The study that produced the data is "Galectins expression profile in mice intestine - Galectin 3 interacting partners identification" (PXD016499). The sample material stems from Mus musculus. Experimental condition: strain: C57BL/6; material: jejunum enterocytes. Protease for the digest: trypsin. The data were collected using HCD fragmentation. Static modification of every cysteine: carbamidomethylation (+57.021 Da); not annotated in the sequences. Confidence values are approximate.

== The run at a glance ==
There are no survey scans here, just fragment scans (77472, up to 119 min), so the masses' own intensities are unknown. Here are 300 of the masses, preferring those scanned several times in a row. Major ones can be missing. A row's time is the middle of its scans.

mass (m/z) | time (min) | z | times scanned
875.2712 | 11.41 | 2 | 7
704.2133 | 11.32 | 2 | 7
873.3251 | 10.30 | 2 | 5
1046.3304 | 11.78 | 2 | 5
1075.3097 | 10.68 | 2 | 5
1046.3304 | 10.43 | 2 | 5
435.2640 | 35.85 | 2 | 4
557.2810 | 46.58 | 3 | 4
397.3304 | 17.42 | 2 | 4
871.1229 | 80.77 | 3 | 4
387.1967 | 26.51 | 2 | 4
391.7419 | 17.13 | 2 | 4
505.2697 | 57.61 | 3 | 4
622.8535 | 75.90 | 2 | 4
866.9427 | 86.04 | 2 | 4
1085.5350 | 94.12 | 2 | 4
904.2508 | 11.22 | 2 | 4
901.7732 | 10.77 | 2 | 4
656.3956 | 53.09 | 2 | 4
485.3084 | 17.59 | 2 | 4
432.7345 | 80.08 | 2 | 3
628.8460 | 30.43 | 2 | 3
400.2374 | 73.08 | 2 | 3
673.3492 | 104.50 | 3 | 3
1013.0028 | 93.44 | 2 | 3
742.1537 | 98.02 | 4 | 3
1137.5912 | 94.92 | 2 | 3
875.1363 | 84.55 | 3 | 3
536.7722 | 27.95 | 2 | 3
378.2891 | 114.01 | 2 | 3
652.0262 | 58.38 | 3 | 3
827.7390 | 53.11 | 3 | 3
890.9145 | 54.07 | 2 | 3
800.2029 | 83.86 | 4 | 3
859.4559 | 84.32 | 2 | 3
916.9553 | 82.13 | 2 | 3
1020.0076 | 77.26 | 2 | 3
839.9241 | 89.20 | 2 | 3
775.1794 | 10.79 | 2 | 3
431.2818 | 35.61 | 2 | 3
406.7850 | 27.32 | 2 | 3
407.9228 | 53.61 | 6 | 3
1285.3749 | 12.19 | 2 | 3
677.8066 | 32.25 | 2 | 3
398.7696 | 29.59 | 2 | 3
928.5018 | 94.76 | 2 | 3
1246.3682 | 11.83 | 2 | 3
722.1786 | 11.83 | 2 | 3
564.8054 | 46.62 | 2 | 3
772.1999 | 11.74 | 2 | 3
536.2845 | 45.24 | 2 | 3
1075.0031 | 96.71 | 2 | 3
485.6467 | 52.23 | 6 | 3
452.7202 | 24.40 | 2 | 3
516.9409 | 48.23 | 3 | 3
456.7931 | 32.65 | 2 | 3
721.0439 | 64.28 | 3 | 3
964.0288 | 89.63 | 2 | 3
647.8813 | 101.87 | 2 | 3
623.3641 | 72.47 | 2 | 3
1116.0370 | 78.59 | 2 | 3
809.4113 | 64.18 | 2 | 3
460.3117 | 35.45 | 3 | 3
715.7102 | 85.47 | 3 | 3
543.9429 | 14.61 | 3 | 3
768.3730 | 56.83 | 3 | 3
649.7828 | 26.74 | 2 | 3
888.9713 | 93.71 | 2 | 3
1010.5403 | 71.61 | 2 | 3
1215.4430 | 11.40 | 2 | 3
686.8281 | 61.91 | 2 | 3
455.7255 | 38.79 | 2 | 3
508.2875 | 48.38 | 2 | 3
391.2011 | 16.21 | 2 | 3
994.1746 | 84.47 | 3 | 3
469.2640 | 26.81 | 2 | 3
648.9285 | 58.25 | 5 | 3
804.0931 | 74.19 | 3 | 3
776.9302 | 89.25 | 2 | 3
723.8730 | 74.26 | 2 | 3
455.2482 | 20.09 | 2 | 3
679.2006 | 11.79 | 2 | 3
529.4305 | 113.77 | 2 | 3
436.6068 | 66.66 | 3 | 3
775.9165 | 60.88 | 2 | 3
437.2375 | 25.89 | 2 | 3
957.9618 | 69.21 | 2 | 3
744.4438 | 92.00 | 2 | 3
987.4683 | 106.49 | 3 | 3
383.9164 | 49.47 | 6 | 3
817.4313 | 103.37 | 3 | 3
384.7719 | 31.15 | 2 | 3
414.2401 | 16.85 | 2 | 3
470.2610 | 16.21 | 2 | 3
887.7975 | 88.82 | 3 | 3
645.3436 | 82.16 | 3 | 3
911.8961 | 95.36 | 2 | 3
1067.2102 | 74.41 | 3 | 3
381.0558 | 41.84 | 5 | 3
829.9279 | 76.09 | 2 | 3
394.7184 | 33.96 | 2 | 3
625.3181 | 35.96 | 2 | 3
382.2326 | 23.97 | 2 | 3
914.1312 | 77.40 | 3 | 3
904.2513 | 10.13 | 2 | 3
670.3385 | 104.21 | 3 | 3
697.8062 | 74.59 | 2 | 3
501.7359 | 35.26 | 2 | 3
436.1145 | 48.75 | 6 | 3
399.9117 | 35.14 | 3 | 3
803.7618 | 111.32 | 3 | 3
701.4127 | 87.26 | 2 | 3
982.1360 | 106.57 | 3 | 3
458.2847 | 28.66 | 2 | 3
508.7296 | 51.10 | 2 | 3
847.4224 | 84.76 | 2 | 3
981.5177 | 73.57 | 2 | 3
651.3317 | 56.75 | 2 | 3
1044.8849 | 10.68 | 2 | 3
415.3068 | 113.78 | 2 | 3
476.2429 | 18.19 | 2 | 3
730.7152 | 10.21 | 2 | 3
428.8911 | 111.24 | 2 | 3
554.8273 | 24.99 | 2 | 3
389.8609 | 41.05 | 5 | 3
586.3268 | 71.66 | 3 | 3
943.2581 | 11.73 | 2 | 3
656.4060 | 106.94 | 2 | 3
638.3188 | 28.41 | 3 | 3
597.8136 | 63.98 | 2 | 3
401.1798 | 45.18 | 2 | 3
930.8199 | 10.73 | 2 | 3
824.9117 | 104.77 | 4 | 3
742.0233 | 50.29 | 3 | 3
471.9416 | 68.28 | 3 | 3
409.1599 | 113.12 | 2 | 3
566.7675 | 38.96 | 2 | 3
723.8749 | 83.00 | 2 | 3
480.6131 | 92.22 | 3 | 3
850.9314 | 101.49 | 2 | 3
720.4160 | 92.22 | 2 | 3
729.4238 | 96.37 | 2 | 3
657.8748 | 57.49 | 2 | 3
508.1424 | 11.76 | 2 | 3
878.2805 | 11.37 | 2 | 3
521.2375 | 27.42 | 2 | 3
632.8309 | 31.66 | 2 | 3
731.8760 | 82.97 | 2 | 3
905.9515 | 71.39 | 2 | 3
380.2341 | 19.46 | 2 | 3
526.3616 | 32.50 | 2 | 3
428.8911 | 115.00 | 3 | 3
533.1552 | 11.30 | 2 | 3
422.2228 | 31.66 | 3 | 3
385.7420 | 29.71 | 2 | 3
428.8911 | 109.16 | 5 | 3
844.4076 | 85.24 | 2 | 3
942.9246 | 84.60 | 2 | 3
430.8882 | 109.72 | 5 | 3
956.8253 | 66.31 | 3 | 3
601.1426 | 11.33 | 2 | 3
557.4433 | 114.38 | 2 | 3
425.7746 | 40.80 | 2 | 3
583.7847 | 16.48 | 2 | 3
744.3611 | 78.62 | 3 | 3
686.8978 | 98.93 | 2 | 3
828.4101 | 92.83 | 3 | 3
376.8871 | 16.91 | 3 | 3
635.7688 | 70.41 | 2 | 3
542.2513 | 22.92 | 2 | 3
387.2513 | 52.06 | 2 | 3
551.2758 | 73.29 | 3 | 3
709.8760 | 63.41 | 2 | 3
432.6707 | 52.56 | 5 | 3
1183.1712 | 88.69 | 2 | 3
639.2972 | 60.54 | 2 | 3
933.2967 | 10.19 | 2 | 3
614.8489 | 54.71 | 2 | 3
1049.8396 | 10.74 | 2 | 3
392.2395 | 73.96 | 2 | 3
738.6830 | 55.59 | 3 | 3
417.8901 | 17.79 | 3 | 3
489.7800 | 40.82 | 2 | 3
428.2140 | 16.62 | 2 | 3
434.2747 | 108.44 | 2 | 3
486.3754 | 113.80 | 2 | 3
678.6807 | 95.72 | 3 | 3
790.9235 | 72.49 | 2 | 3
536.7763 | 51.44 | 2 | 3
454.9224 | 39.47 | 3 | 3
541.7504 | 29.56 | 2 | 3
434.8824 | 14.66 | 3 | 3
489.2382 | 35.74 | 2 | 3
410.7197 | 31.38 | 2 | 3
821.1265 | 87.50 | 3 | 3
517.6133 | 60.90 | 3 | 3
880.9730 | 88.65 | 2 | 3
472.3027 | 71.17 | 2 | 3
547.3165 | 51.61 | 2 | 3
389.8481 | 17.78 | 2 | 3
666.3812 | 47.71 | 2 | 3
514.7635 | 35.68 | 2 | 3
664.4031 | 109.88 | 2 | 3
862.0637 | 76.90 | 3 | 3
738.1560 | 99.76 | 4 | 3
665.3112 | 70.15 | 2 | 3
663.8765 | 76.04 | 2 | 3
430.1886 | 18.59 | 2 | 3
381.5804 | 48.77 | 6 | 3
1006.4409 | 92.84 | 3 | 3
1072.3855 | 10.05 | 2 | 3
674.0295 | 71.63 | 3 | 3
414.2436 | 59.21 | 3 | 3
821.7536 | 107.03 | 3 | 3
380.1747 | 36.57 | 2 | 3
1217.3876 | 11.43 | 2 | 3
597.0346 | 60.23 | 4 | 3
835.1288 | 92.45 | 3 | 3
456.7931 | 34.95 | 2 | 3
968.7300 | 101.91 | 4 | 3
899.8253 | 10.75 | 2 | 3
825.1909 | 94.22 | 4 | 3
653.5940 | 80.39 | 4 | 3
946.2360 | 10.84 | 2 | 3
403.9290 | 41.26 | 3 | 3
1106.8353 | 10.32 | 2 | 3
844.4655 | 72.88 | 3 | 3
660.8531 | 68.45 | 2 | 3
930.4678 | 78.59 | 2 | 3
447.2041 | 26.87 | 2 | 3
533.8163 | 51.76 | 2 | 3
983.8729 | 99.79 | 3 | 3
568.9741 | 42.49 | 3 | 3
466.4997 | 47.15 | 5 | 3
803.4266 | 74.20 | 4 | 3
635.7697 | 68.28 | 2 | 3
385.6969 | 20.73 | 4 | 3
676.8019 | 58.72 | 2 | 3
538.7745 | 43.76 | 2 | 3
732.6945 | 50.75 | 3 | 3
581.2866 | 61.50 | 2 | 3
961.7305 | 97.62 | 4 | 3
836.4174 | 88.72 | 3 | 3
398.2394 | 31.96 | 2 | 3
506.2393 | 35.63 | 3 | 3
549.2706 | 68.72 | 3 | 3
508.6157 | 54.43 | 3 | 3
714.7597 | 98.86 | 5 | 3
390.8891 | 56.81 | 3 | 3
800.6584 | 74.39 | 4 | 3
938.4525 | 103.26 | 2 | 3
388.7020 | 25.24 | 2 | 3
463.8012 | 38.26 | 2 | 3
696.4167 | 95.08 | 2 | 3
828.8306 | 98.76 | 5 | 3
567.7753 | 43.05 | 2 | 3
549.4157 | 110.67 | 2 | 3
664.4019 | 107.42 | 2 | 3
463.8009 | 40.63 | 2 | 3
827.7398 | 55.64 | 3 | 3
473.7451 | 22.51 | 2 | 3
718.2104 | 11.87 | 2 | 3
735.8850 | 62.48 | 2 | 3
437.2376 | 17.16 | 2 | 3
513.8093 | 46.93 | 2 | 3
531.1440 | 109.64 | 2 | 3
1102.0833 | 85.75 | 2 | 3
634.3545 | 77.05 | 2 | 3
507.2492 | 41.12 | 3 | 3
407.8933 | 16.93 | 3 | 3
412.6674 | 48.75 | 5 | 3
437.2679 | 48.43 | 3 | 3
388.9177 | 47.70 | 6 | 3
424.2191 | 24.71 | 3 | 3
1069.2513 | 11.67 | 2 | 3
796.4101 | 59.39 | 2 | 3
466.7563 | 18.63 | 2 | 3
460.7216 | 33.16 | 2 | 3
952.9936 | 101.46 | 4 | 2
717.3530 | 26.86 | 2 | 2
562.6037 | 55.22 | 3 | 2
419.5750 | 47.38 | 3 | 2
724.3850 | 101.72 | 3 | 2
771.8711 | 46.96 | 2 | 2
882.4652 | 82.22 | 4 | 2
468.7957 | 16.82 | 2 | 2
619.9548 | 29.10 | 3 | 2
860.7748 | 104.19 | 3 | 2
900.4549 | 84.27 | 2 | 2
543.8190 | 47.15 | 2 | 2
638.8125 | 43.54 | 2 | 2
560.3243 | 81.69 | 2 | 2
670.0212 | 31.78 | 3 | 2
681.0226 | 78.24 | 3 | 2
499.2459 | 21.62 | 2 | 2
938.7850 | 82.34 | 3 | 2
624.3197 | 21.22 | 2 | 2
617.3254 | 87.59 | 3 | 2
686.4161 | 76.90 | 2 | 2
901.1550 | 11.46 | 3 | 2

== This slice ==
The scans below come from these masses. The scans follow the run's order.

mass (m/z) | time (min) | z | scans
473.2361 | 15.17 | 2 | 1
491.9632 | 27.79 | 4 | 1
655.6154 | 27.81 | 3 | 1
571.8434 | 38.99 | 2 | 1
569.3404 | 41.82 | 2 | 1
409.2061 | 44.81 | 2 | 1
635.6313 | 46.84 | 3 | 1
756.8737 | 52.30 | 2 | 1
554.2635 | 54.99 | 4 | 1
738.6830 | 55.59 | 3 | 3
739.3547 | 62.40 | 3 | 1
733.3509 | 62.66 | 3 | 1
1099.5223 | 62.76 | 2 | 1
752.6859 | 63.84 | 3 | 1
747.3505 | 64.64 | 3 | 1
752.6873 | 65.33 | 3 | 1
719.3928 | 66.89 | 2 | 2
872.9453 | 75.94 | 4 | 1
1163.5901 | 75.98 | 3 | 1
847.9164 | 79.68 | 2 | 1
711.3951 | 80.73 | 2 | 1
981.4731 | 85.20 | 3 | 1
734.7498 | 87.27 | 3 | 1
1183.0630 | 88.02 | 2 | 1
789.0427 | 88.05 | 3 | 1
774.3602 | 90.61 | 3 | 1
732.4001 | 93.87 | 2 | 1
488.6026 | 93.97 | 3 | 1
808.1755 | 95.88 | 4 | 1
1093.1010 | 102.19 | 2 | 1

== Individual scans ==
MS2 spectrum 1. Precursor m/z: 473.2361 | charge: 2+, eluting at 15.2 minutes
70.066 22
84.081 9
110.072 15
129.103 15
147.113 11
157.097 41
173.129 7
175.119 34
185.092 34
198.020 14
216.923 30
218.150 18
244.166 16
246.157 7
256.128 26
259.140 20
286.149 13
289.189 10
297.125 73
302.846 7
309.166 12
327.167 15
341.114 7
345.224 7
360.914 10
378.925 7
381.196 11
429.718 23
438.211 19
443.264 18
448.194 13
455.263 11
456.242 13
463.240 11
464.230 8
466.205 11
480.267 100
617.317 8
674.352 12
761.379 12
Ion assignments:
mz,ion
175.12,y1
246.16,y2
480.27,y4
309.17,y5^2
674.35,y6
761.38,y7
381.20,y7^2
429.72,y8^2
185.09,b2
466.21,b5
463.24,y4-NH3
448.19,b5-H2O
157.10,a2
438.21,a5
464.23,prec-H2O^2
70.07,imm. P
110.07,imm. H
Putative peptide: SPSGHPHAR (prob. 99%)

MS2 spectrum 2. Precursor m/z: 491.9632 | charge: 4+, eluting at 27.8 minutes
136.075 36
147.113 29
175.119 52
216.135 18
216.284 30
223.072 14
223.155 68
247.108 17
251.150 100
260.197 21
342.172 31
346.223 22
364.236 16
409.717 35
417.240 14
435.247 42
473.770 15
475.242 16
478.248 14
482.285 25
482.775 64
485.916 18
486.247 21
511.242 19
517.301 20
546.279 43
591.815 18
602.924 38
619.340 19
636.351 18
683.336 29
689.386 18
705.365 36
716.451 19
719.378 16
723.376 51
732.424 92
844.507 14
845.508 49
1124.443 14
Ion assignments:
mz,ion
175.12,y1
475.24,y3
546.28,y4
683.34,y5
342.17,y5^2
511.24,y12^3
602.92,y14^3
136.08,imm. Y
Putative peptide: SACDFREDDSVHAYHR (prob. 90%)

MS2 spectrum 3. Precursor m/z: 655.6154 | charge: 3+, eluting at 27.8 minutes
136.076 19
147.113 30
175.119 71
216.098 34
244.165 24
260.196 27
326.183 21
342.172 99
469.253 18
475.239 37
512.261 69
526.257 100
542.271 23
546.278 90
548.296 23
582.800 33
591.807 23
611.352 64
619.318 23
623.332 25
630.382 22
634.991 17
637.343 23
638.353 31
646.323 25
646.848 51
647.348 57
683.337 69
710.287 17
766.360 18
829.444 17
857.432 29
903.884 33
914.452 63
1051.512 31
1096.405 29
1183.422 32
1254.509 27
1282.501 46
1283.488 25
Same neutral mass as scan 2, in a different charge state and at about the same time. Recurring here: scan 2's y1, y3, y4, y5 and y5^2.
Ion assignments:
mz,ion
175.12,y1
475.24,y3
546.28,y4
683.34,y5
342.17,y5^2
766.36,y12^2
903.88,y14^2
1096.41,b9
1183.42,b10
1282.50,b11
710.29,b12^2
1254.51,a11
136.08,imm. Y
Putative peptide: SACDFREDDSVHAYHR (prob. 99%)

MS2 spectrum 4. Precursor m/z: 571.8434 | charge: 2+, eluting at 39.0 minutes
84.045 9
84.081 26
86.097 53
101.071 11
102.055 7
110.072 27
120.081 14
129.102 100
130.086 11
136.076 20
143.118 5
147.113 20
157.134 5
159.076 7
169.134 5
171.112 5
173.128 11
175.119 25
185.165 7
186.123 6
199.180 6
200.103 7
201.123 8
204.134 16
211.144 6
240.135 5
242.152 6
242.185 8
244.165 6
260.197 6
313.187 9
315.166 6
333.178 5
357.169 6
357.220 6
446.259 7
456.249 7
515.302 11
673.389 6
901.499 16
Ion assignments:
mz,ion
147.11,y1
204.13,y2
333.18,y3
446.26,y4
673.39,y6
901.50,y8
515.30,y9^2
242.19,b2
129.10,y1-H2O
130.09,y1-NH3
186.12,y2-H2O
315.17,y3-H2O
456.25,internal DIQV
84.05,imm. E-H2O
84.08,imm. K-NH3
86.10,imm. L/I
101.07,imm. Q
102.06,imm. E
Putative peptide: LKDIQVLEGK (prob. 99%)

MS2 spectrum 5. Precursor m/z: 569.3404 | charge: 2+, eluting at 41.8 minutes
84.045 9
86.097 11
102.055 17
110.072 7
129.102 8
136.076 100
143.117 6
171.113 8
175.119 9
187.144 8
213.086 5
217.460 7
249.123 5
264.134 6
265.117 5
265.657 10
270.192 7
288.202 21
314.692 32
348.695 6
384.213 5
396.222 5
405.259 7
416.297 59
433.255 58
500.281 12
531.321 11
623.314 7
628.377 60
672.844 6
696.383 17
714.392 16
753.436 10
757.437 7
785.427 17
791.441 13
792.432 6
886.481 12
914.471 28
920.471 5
Ion assignments:
mz,ion
175.12,y1
288.20,y2
753.44,y6
171.11,b2
696.38,b7-NH3
143.12,a2
86.10,imm. L/I
110.07,imm. H
Putative peptide: VATITNIHLR (prob. 90%)
Probably co-isolated: RLYPPSAEYPDLRK (3+, m/z 568.97): b2 270.19, y3 416.30, b3 433.26, y4 531.32, y5 628.38, b6 714.39, b7 785.43, y6 791.44, b8 914.47

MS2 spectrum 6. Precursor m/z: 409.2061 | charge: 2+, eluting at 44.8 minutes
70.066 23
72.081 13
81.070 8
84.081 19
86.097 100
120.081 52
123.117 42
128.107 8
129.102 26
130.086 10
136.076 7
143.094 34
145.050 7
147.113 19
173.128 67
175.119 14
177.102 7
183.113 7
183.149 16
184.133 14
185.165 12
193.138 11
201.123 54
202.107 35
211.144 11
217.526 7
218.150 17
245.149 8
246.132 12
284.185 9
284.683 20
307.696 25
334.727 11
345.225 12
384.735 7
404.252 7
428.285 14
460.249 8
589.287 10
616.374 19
Ion assignments:
mz,ion
175.12,y1
345.23,y3
460.25,y4
589.29,y5
201.12,a2
86.10,imm. L/I
Putative peptide: DLEDLGR (prob. 95%)

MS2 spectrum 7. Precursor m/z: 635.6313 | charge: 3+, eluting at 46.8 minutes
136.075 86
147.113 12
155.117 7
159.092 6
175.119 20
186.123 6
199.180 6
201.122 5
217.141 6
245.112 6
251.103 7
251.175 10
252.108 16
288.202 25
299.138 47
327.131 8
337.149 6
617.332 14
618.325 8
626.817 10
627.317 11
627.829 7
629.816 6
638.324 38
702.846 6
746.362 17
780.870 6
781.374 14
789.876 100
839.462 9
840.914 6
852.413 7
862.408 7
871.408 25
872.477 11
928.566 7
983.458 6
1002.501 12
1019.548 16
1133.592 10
Ion assignments:
mz,ion
175.12,y1
638.32,y10^2
702.85,y11^2
746.36,y12^2
789.88,y13^2
871.41,y14^2
327.13,b2
629.82,y10-NH3^2
780.87,y13-H2O^2
862.41,y14-H2O^2
299.14,a2
251.10,internal YS
136.08,imm. Y
Putative peptide: YYSSEPNNLREEFTR (prob. 90%)
Probably co-isolated: HNFGPITTDIR (2+, m/z 635.83): b2 252.11, y2 288.20, y8 872.48, b9 983.46, y9 1019.55, y10 1133.59

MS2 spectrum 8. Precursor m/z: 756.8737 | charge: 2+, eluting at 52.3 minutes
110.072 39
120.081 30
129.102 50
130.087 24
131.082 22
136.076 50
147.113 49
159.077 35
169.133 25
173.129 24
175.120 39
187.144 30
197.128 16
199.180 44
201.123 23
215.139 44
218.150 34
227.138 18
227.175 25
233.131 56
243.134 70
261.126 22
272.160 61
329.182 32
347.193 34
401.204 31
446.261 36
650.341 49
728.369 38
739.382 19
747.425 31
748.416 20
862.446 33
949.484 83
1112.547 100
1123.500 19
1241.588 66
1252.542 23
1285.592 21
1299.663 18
Ion assignments:
mz,ion
147.11,y1
218.15,y2
347.19,y3
446.26,y4
747.43,y7
862.45,y8
949.48,y9
1112.55,y10
1241.59,y11
159.08,b2
272.16,b3
401.20,b4
129.10,y1-H2O
130.09,y1-NH3
201.12,y2-NH3
329.18,y3-H2O
131.08,a2
187.14,internal TL-CO
197.13,internal TL-H2O
215.14,internal TL
243.13,internal IE
136.08,imm. Y
Putative peptide: SAIEYSDSTLVEAK (prob. 99%)

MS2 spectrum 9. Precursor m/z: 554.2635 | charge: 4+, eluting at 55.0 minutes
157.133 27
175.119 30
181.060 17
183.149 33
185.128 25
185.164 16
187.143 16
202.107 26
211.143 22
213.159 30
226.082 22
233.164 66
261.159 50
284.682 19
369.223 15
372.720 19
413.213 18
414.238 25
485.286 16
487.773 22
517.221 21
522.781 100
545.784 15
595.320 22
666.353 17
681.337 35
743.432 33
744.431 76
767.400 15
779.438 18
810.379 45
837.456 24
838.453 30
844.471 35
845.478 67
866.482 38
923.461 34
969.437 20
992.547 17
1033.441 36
Ion assignments:
mz,ion
1033.44,y9
517.22,y9^2
226.08,b2-H2O
681.34,b12-H2O^2
Putative peptide: ENPLVNYTHLPTAMM(ox)DHSK (prob. 30%); else ENPLVNYTHLPTAM(ox)MDHSK (prob. 25%)
Positional isomers that this scan does not fully resolve.

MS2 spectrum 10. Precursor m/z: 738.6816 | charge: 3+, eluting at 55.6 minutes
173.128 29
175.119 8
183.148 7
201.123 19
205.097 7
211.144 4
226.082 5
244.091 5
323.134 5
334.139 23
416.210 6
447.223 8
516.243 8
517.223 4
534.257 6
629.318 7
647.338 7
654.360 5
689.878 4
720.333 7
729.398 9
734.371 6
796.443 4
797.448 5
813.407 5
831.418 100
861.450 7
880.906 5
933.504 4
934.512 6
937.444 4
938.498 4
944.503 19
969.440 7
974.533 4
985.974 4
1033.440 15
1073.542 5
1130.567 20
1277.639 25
Ion assignments:
mz,ion
1033.44,y9
517.22,y9^2
880.91,y15^2
937.44,y16^2
985.97,y17^2
244.09,b2
969.44,y9-CH4SO
226.08,b2-H2O
323.13,b3-H2O
Putative peptide: ENPLVNYTHLPTAMM(ox)DHSK (prob. 30%); else ENPLVNYTHLPTAM(ox)MDHSK (prob. 25%)
Positional isomers that this scan does not fully resolve.
Probably co-isolated: TVFGELPSGGGTVEK (2+, m/z 739.38): b2 201.12, b5 534.26, b6 647.34, b8 831.42, y10 944.50, y11 1073.54, y12 1130.57, y13 1277.64

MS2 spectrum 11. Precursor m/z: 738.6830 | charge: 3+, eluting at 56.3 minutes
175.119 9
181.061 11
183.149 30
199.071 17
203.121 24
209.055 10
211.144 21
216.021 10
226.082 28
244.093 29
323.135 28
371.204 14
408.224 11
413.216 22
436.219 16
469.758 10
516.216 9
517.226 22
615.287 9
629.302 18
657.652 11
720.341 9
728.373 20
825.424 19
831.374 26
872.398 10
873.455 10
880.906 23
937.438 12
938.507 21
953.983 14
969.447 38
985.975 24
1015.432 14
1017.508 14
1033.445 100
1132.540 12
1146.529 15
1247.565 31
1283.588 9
Ion assignments:
mz,ion
371.20,y3
1033.45,y9
517.23,y9^2
1146.53,y10
1283.59,y11
831.37,y14^2
880.91,y15^2
985.98,y17^2
657.65,y17^3
244.09,b2
969.45,y9-CH4SO
1015.43,y9-H2O
872.40,y15-NH3^2
953.98,y17-CH4SO^2
226.08,b2-H2O
323.14,b3-H2O
436.22,b4-H2O
183.15,internal PL-CO
211.14,internal PL
516.22,internal NYTH
Putative peptide: ENPLVNYTHLPTAM(ox)MDHSK (prob. 55%); else ENPLVNYTHLPTAMM(ox)DHSK (prob. 35%)
Positional isomers that this scan does not fully resolve.
Probably co-isolated: MVDDGSGEVQVWR (2+, m/z 739.34): y1 175.12, y7 873.46, y9 1017.51, y10 1132.54, y11 1247.57

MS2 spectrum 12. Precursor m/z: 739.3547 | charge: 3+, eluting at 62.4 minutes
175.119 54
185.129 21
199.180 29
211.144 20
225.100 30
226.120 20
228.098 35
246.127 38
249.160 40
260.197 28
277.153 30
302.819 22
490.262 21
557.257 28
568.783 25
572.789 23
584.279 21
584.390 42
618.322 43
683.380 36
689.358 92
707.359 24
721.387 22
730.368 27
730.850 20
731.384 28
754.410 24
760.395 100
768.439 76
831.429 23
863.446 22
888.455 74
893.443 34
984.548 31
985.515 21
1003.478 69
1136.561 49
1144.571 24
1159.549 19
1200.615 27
Ion assignments:
mz,ion
175.12,y1
490.26,y4
618.32,y5
689.36,y6
760.40,y7
831.43,y8
888.46,y9
1003.48,y10
185.13,b2
683.38,b8
754.41,b9
Putative peptide: LAAEGAAVAACDLDGAAAQDTVR (prob. 90%)

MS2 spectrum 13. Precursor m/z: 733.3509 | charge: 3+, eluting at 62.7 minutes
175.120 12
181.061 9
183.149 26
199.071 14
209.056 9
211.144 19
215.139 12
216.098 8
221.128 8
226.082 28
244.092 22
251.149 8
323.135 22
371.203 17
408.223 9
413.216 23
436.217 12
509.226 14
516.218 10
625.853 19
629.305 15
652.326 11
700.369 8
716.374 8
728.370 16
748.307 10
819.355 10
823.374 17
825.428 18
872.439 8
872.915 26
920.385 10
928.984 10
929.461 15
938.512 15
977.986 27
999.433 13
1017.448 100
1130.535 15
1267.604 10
Ion assignments:
mz,ion
371.20,y3
748.31,y6
819.36,y7
920.39,y8
1017.45,y9
509.23,y9^2
1130.54,y10
1267.60,y11
823.37,y14^2
872.92,y15^2
929.46,y16^2
977.99,y17^2
652.33,y17^3
244.09,b2
999.43,y9-H2O
226.08,b2-H2O
323.14,b3-H2O
436.22,b4-H2O
216.10,a2
183.15,internal PL-CO
211.14,internal PL
251.15,internal HL
516.22,internal NYTH
Putative peptide: ENPLVNYTHLPTAMMDHSK (prob. 99%)

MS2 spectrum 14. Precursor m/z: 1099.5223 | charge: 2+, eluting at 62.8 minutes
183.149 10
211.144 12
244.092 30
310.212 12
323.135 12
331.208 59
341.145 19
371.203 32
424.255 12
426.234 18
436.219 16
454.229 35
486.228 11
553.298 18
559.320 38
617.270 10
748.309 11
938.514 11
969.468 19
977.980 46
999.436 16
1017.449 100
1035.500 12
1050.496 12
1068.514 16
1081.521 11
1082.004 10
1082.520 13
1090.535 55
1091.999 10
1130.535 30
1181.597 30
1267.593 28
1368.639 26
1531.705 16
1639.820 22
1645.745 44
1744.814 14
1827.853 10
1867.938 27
The same neutral mass as scan 13, in a different charge state and at about the same time. Recurring here: scan 13's b2, y3, y6, y9, y10, y11 and y17^2.
Ion assignments:
mz,ion
371.20,y3
486.23,y4
617.27,y5
748.31,y6
1017.45,y9
1130.54,y10
1267.59,y11
1368.64,y12
1531.71,y13
1645.75,y14
1744.81,y15
977.98,y17^2
244.09,b2
341.15,b3
454.23,b4
553.30,b5
1068.51,b9
1181.60,b10
1827.85,b16
999.44,y9-H2O
969.47,y17-NH3^2
323.14,b3-H2O
436.22,b4-H2O
1050.50,b9-H2O
426.23,a4
183.15,internal PL-CO
211.14,internal PL
310.21,internal PLV
424.26,internal NPLV
Putative peptide: ENPLVNYTHLPTAMMDHSK (prob. 99%)

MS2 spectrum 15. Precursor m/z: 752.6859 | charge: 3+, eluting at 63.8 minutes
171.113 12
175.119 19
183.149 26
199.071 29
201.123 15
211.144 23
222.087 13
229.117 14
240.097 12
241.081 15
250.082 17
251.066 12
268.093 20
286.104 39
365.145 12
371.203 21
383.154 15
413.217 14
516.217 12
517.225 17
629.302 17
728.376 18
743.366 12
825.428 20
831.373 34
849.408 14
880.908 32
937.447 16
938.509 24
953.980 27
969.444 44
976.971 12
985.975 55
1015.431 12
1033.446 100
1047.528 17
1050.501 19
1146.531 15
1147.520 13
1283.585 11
Ion assignments:
mz,ion
371.20,y3
1033.45,y9
517.23,y9^2
1146.53,y10
1283.59,y11
831.37,y14^2
880.91,y15^2
937.45,y16^2
985.98,y17^2
286.10,b2
383.15,b3
969.44,y9-CH4SO
1015.43,y9-H2O
953.98,y17-CH4SO^2
976.97,y17-H2O^2
268.09,b2-H2O
365.15,b3-H2O
183.15,internal PL-CO
211.14,internal PL
516.22,internal NYTH
Putative peptide: (ac)-ENPLVNYTHLPTAM(ox)MDHSK (prob. 25%); else (ac)-ENPLVNYTHLPTAMM(ox)DHSK (prob. 15%)
Positional isomers that this scan does not fully resolve.

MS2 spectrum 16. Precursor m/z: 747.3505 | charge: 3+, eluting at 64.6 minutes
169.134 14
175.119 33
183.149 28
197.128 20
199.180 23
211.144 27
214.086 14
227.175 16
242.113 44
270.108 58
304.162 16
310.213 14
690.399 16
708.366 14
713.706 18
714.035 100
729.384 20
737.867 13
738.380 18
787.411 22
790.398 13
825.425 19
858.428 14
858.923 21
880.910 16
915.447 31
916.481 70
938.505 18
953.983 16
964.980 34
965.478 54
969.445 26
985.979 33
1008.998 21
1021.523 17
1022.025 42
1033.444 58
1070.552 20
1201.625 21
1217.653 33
Ion assignments:
mz,ion
1033.44,y9
880.91,y15^2
985.98,y17^2
270.11,b2
969.45,y9-CH4SO
953.98,y17-CH4SO^2
242.11,a2
Putative peptide: (+26)-ENPLVNYTHLPTAM(ox)MDHSK (prob. 15%); else (+26)-ENPLVNYTHLPTAMM(ox)DHSK (prob. 15%)
Positional isomers that this scan does not fully resolve.

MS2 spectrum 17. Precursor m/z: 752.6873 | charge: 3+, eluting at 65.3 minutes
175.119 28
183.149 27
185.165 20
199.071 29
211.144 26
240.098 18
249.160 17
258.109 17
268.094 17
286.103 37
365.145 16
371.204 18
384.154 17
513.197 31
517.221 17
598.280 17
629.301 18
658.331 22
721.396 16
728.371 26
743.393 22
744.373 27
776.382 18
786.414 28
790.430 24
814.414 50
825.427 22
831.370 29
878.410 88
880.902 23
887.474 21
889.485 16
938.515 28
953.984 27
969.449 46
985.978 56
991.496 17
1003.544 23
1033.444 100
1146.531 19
Ion assignments:
mz,ion
371.20,y3
1033.44,y9
517.22,y9^2
1146.53,y10
831.37,y14^2
880.90,y15^2
985.98,y17^2
286.10,b2
969.45,y9-CH4SO
268.09,b2-H2O
365.15,b3-H2O
258.11,a2
Putative peptide: (ac)-ENPLVNYTHLPTAM(ox)MDHSK (prob. 20%); else (ac)-ENPLVNYTHLPTAMM(ox)DHSK (prob. 15%)
Positional isomers that this scan does not fully resolve.

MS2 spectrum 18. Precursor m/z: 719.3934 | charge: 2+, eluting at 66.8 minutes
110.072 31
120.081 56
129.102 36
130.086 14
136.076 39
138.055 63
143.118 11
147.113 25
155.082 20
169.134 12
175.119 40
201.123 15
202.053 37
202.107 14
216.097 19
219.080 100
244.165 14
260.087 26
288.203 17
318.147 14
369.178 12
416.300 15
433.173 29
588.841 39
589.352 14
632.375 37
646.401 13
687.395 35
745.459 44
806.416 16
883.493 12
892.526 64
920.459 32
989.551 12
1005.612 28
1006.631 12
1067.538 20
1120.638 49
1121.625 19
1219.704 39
Ion assignments:
mz,ion
147.11,y1
416.30,y3
632.38,y5
745.46,y6
892.53,y7
1005.61,y8
1120.64,y9
1219.70,y10
219.08,b2
318.15,b3
433.17,b4
806.42,b7
129.10,y1-H2O
130.09,y1-NH3
155.08,b2-CH4SO
369.18,b4-CH4SO
687.40,prec-CH4SO^2
201.12,internal LS
120.08,imm. F
Putative peptide: AM(ox)VDLFLSELRK (prob. 99%)

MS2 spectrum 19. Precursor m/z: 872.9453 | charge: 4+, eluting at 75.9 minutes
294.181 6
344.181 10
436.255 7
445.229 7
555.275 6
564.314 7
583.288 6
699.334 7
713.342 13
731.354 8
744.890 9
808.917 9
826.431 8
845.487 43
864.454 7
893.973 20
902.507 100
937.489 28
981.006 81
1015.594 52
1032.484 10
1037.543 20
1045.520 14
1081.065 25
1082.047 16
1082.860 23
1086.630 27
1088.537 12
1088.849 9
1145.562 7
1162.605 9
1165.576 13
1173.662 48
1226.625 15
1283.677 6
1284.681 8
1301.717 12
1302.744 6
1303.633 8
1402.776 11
Ion assignments:
mz,ion
744.89,y12^2
808.92,y13^2
893.97,y15^2
937.49,y16^2
981.01,y17^2
1037.54,y18^2
1081.07,y19^2
1162.61,y20^2
1226.63,y22^2
1045.52,y29^3
1165.58,b12
583.29,b12^2
699.33,b14-H2O^2
Putative peptide: ILQACGGHSLGAYSISSGIQPIREDVAQYIER (prob. 90%)
Probably co-isolated: TLETQSALGPALQAAFK (2+, m/z 873.47): y2 294.18, b3 344.18, y4 436.26, b4 445.23, y5 564.31, b7 731.35, y8 845.49, y9 902.51, y10 1015.59, y11 1086.63, y12 1173.66, y13 1301.72

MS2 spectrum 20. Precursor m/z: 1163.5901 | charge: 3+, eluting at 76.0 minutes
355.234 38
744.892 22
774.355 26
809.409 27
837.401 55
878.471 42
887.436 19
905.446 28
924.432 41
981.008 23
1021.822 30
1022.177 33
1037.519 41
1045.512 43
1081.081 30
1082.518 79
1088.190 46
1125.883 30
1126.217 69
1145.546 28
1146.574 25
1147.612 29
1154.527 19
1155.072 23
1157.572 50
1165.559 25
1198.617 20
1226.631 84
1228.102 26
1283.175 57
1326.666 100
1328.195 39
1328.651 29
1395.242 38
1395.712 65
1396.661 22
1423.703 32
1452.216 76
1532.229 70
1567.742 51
Same neutral mass as scan 19, in a different charge state and at about the same time. Recurring here: that scan's b12, y12^2, y17^2, y19^2, y22^2 and y29^3.
Ion assignments:
mz,ion
878.47,y7
744.89,y12^2
981.01,y17^2
1081.08,y19^2
1226.63,y22^2
1283.18,y23^2
1326.67,y24^2
1395.24,y25^2
1423.70,y26^2
1452.22,y27^2
1532.23,y28^2
1567.74,y29^2
1045.51,y29^3
355.23,b3
837.40,b8
924.43,b9
1037.52,b10
1165.56,b12
1328.65,b13
809.41,a8
1157.57,prec-H2O^3
Putative peptide: ILQACGGHSLGAYSISSGIQPIREDVAQYIER (prob. 90%)

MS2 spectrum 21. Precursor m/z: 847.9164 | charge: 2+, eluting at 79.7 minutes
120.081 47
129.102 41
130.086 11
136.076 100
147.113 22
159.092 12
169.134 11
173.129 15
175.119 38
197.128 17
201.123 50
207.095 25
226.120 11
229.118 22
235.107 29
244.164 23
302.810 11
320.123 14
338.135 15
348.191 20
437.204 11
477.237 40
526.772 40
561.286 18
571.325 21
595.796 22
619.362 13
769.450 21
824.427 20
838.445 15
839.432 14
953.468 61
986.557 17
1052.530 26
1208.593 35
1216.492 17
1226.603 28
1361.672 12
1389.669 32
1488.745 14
Ion assignments:
mz,ion
207.10,y2
824.43,b7
953.47,b8
477.24,b8^2
1052.53,b9
526.77,b9^2
1226.60,b11
1389.67,b12
1488.75,b13
561.29,b10-H2O^2
1208.59,b11-H2O
1361.67,a12
173.13,internal VT-CO
201.12,internal VT
229.12,internal EV
320.12,internal SSY-H2O
338.14,internal SSY
437.20,internal VSSY
136.08,imm. Y
Putative peptide: DPDRNLLEVSSYVTS (prob. 90%)

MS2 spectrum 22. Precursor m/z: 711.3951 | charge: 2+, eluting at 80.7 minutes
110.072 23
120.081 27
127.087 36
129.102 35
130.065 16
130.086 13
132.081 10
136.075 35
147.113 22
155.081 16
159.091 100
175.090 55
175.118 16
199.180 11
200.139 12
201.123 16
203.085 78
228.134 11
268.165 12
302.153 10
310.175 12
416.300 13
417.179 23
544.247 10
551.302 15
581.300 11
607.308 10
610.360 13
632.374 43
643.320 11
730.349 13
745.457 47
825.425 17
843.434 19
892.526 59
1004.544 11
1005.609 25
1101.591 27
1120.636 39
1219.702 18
Against scan 18, the neutral mass is about 16.00 Da lighter. Recurring here: scan 18's y1, y3, y5, y6, y7, y8, y9 and y10. Shifted by that mass: that scan's b2 to 203.09, b3 to 302.15, b4 to 417.18.
Ion assignments:
mz,ion
147.11,y1
416.30,y3
632.37,y5
745.46,y6
892.53,y7
1005.61,y8
1120.64,y9
1219.70,y10
610.36,y10^2
203.09,b2
302.15,b3
417.18,b4
129.10,y1-H2O
130.09,y1-NH3
175.09,a2
201.12,internal LS
120.08,imm. F
Putative peptide: AMVDLFLSELRK (prob. 99%)

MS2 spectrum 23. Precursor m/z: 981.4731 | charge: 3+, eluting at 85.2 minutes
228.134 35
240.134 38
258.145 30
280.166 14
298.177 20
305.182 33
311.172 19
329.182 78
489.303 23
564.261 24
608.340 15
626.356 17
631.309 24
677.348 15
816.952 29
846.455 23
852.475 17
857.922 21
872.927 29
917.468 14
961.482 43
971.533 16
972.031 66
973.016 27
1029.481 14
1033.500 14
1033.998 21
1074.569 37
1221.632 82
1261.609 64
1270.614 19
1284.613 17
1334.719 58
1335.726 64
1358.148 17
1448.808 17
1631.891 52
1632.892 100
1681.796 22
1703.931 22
Ion assignments:
mz,ion
564.26,y6
677.35,y7
1261.61,y13
631.31,y13^2
1029.48,y20^2
1284.61,y24^2
1358.15,y25^2
228.13,b2
1270.61,b10
1681.80,b14
Putative peptide: NIFSFYLNRDPEGQPGGELMLGGTDSK (prob. 90%)
Probably co-isolated: EKAPSIIFIDELDAIGTK (2+, m/z 980.54): b2 258.15, y3 305.18, b3 329.18, y5 489.30, y8 846.46, y9 961.48, y10 1074.57, y11 1221.63, y12 1334.72, y15 1631.89

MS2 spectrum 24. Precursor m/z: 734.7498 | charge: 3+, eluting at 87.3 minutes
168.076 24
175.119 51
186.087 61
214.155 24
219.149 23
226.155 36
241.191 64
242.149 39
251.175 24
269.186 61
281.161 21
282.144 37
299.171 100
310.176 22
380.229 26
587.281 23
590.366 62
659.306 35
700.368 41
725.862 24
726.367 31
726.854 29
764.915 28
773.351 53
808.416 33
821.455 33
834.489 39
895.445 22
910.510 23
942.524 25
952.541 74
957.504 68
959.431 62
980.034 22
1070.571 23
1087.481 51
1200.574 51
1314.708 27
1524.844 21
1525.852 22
Ion assignments:
mz,ion
310.18,y2
587.28,y4
700.37,y5
957.50,y8
1314.71,y11
1524.84,y13
952.54,y17^2
186.09,b2
299.17,b3
168.08,b2-H2O
281.16,b3-H2O
282.14,b3-NH3
380.23,internal PGPK
590.37,internal PGPKPL
1525.85,y13 iso1
Putative peptide: QGIPGPKPLPFLGTVLNYYK (prob. 90%)

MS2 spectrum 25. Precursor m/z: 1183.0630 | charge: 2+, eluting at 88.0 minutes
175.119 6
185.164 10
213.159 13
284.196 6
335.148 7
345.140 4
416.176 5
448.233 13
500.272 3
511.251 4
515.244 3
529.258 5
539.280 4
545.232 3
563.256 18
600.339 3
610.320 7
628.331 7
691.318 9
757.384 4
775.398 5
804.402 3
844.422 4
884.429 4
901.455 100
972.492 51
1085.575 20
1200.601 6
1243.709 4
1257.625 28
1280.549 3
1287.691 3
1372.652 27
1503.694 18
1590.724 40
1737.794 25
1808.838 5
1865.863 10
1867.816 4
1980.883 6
Ion assignments:
mz,ion
175.12,y1
335.15,y2
448.23,y3
563.26,y4
691.32,y5
804.40,y6
901.46,y7
972.49,y8
1085.58,y9
1200.60,y10
1257.63,y11
1372.65,y12
1503.69,y13
1590.72,y14
1737.79,y15
1808.84,y16
1865.86,y17
1980.88,y18
213.16,b2
284.20,b3
500.27,b5
628.33,b7
775.40,b8
1280.55,b13
884.43,y7-NH3
539.28,b6-H2O
610.32,b7-H2O
757.38,b8-H2O
844.42,b9-H2O
185.16,a2
600.34,a7
345.14,internal ATDG
Putative peptide: LVATDGAFSMDGDIAPLQDICR (prob. 99%)

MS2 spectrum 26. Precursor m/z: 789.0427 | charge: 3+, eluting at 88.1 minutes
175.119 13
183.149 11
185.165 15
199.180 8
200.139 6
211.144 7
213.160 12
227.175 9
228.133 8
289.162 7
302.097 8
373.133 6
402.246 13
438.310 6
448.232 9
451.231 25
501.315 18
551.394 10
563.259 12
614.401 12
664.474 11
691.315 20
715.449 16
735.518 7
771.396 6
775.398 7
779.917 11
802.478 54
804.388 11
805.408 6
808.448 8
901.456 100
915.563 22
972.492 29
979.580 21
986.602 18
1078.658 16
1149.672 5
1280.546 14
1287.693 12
Same neutral mass as scan 25, in a different charge state and at about the same time. Shared peaks include that scan's b8, b13, y1, y3, y4, y5, y7 and y8.
Ion assignments:
mz,ion
175.12,y1
448.23,y3
563.26,y4
691.32,y5
901.46,y7
451.23,y7^2
972.49,y8
213.16,b2
775.40,b8
1280.55,b13
185.17,a2
183.15,internal PL-CO
211.14,internal PL
Putative peptide: LVATDGAFSMDGDIAPLQDICR (prob. 90%)
Probably co-isolated: KPLVIIAEDVDGEALSTLVLNR (3+, m/z 789.12): y2 289.16, y3 402.25, b4 438.31, y4 501.32, b5 551.39, y5 614.40, b6 664.47, y6 715.45, y7 802.48, y8 915.56, b9 979.58, y9 986.60, y12 1287.69

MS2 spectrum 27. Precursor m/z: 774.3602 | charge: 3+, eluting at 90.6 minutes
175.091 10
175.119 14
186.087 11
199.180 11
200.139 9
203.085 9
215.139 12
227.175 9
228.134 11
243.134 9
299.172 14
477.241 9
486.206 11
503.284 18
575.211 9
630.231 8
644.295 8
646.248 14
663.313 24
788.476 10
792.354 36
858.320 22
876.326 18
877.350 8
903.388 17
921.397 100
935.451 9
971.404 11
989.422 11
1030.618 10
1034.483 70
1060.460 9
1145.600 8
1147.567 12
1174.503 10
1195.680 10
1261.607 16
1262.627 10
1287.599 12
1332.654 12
Ion assignments:
mz,ion
503.28,y5
663.31,y6
792.35,y7
921.40,y8
1034.48,y9
1147.57,y10
1261.61,y11
1332.65,y12
203.09,b2
575.21,b5
646.25,b6
989.42,b9
1060.46,b10
1174.50,b11
1287.60,b12
903.39,y8-H2O
858.32,b8-H2O
971.40,b9-H2O
175.09,a2
186.09,internal AN
199.18,internal LI-CO
200.14,internal NL-CO
215.14,internal TI
227.18,internal LI
228.13,internal NL
243.13,internal IE
299.17,internal IAN
Putative peptide: MAEDQAETIANLIEECGGLEK (prob. 99%)

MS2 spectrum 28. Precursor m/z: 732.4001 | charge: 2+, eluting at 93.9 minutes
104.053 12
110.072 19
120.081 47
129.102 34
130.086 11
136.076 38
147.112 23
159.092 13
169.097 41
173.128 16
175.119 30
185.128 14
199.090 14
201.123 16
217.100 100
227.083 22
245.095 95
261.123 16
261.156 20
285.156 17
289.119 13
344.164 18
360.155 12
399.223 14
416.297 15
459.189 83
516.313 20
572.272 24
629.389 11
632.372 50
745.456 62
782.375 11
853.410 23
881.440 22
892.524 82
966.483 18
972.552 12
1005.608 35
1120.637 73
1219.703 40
Compared with scan 22, this peptide measures about 42.01 Da heavier. Recurring here: that scan's y1, y3, y5, y6, y7, y8, y9 and y10. Shifted by that mass: scan 22's b2 to 245.10, b3 to 344.16, b4 to 459.19.
Ion assignments:
mz,ion
147.11,y1
416.30,y3
632.37,y5
745.46,y6
892.52,y7
1005.61,y8
1120.64,y9
1219.70,y10
245.10,b2
344.16,b3
459.19,b4
572.27,b5
129.10,y1-H2O
130.09,y1-NH3
227.08,b2-H2O
217.10,a2
173.13,internal LS-CO
201.12,internal LS
104.05,imm. M
120.08,imm. F
Putative peptide: (ac)-AMVDLFLSELRK (prob. 85%)

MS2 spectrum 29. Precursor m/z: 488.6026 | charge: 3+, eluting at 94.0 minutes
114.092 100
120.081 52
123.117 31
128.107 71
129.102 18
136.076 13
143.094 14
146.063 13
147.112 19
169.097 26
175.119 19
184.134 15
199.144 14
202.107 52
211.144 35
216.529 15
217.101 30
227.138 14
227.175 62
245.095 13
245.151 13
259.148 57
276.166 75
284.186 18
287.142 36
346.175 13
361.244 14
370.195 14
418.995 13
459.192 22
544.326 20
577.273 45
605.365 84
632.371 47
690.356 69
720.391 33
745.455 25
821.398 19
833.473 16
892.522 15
Compared with scan 18, this peptide measures about 26.01 Da heavier. Shared peaks include that scan's y1, y5, y6 and y7. Moved by the same mass: that scan's b2 to 245.10, b4 to 459.19.
Ion assignments:
mz,ion
147.11,y1
632.37,y5
745.46,y6
892.52,y7
245.10,b2
459.19,b4
129.10,y1-H2O
217.10,a2
120.08,imm. F
Putative peptide: (+26)-AM(ox)VDLFLSELRK (prob. 75%)

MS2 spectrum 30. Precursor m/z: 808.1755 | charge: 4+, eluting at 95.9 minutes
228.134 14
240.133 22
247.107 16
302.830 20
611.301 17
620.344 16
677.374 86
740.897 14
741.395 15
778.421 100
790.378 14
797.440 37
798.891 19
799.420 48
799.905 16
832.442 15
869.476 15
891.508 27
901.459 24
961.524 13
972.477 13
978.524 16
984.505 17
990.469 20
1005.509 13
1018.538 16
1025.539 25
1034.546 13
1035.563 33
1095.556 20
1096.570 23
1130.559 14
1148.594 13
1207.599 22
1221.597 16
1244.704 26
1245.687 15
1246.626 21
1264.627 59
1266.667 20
Ion assignments:
mz,ion
620.34,y5
677.37,y6
778.42,y7
891.51,y8
978.52,y9
1035.56,y10
1207.60,y12
1264.63,y13
740.90,b14^2
797.44,b15^2
961.52,y9-NH3
1018.54,y10-NH3
1246.63,y13-H2O
228.13,internal NL
741.40,b14^2 iso1
Putative peptide: LAAAYNLLQHGITNLCVIGGDGSLTGANIFR (prob. 90%)

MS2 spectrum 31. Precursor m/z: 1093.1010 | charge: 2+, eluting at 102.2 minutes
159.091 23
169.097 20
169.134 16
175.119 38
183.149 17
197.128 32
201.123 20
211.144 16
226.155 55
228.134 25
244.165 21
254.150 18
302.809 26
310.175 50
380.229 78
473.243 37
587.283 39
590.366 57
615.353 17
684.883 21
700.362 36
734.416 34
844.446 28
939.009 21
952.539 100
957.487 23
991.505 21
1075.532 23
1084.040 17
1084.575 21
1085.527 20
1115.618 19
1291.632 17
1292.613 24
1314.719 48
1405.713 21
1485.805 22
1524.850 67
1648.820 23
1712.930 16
Against scan 24, the neutral mass is about 17.04 Da lighter. Recurring here: that scan's y2, y4, y5, y8, y11, y13 and y17^2.
Ion assignments:
mz,ion
310.18,y2
473.24,y3
587.28,y4
700.36,y5
957.49,y8
1314.72,y11
1524.85,y13
952.54,y17^2
1115.62,b11
684.88,b14-H2O^2
734.42,b15-H2O^2
254.15,a3
1084.58,prec-NH3^2
183.15,internal IP-CO
201.12,internal TV
211.14,internal IP
226.16,internal PK
228.13,internal LN
380.23,internal PGPK
590.37,internal PGPKPL
615.35,internal PFLGTV
Putative peptide: (pyro)-QGIPGPKPLPFLGTVLNYYK (prob. 90%)

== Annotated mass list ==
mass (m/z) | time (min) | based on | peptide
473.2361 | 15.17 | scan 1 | SPSGHPHAR
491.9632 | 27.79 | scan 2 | SACDFREDDSVHAYHR
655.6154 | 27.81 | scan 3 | SACDFREDDSVHAYHR
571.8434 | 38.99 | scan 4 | LKDIQVLEGK
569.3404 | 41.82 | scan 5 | VATITNIHLR
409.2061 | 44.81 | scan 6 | DLEDLGR
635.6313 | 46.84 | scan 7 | YYSSEPNNLREEFTR
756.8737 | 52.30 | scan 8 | SAIEYSDSTLVEAK
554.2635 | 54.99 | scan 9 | ENPLVNYTHLPTAMM(ox)DHSK (only a guess)
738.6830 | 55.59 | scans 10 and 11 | ENPLVNYTHLPTAM(ox)MDHSK (site uncertain)
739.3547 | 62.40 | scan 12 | LAAEGAAVAACDLDGAAAQDTVR
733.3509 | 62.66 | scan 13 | ENPLVNYTHLPTAMMDHSK
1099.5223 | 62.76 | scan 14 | ENPLVNYTHLPTAMMDHSK
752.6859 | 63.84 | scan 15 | (ac)-ENPLVNYTHLPTAM(ox)MDHSK (only a guess)
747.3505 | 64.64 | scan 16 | (+26)-ENPLVNYTHLPTAM(ox)MDHSK (only a guess)
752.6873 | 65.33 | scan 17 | (ac)-ENPLVNYTHLPTAM(ox)MDHSK (only a guess)
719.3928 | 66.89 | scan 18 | AM(ox)VDLFLSELRK
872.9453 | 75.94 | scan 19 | ILQACGGHSLGAYSISSGIQPIREDVAQYIER
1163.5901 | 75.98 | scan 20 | ILQACGGHSLGAYSISSGIQPIREDVAQYIER
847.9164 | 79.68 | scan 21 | DPDRNLLEVSSYVTS
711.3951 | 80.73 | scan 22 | AMVDLFLSELRK
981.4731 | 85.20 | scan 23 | NIFSFYLNRDPEGQPGGELMLGGTDSK
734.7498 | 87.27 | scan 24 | QGIPGPKPLPFLGTVLNYYK
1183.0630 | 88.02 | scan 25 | LVATDGAFSMDGDIAPLQDICR
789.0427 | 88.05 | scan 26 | LVATDGAFSMDGDIAPLQDICR
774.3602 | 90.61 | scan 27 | MAEDQAETIANLIEECGGLEK
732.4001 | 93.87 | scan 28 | (ac)-AMVDLFLSELRK
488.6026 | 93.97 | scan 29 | (+26)-AM(ox)VDLFLSELRK (uncertain)
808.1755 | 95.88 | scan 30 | LAAAYNLLQHGITNLCVIGGDGSLTGANIFR
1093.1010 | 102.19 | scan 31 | (pyro)-QGIPGPKPLPFLGTVLNYYK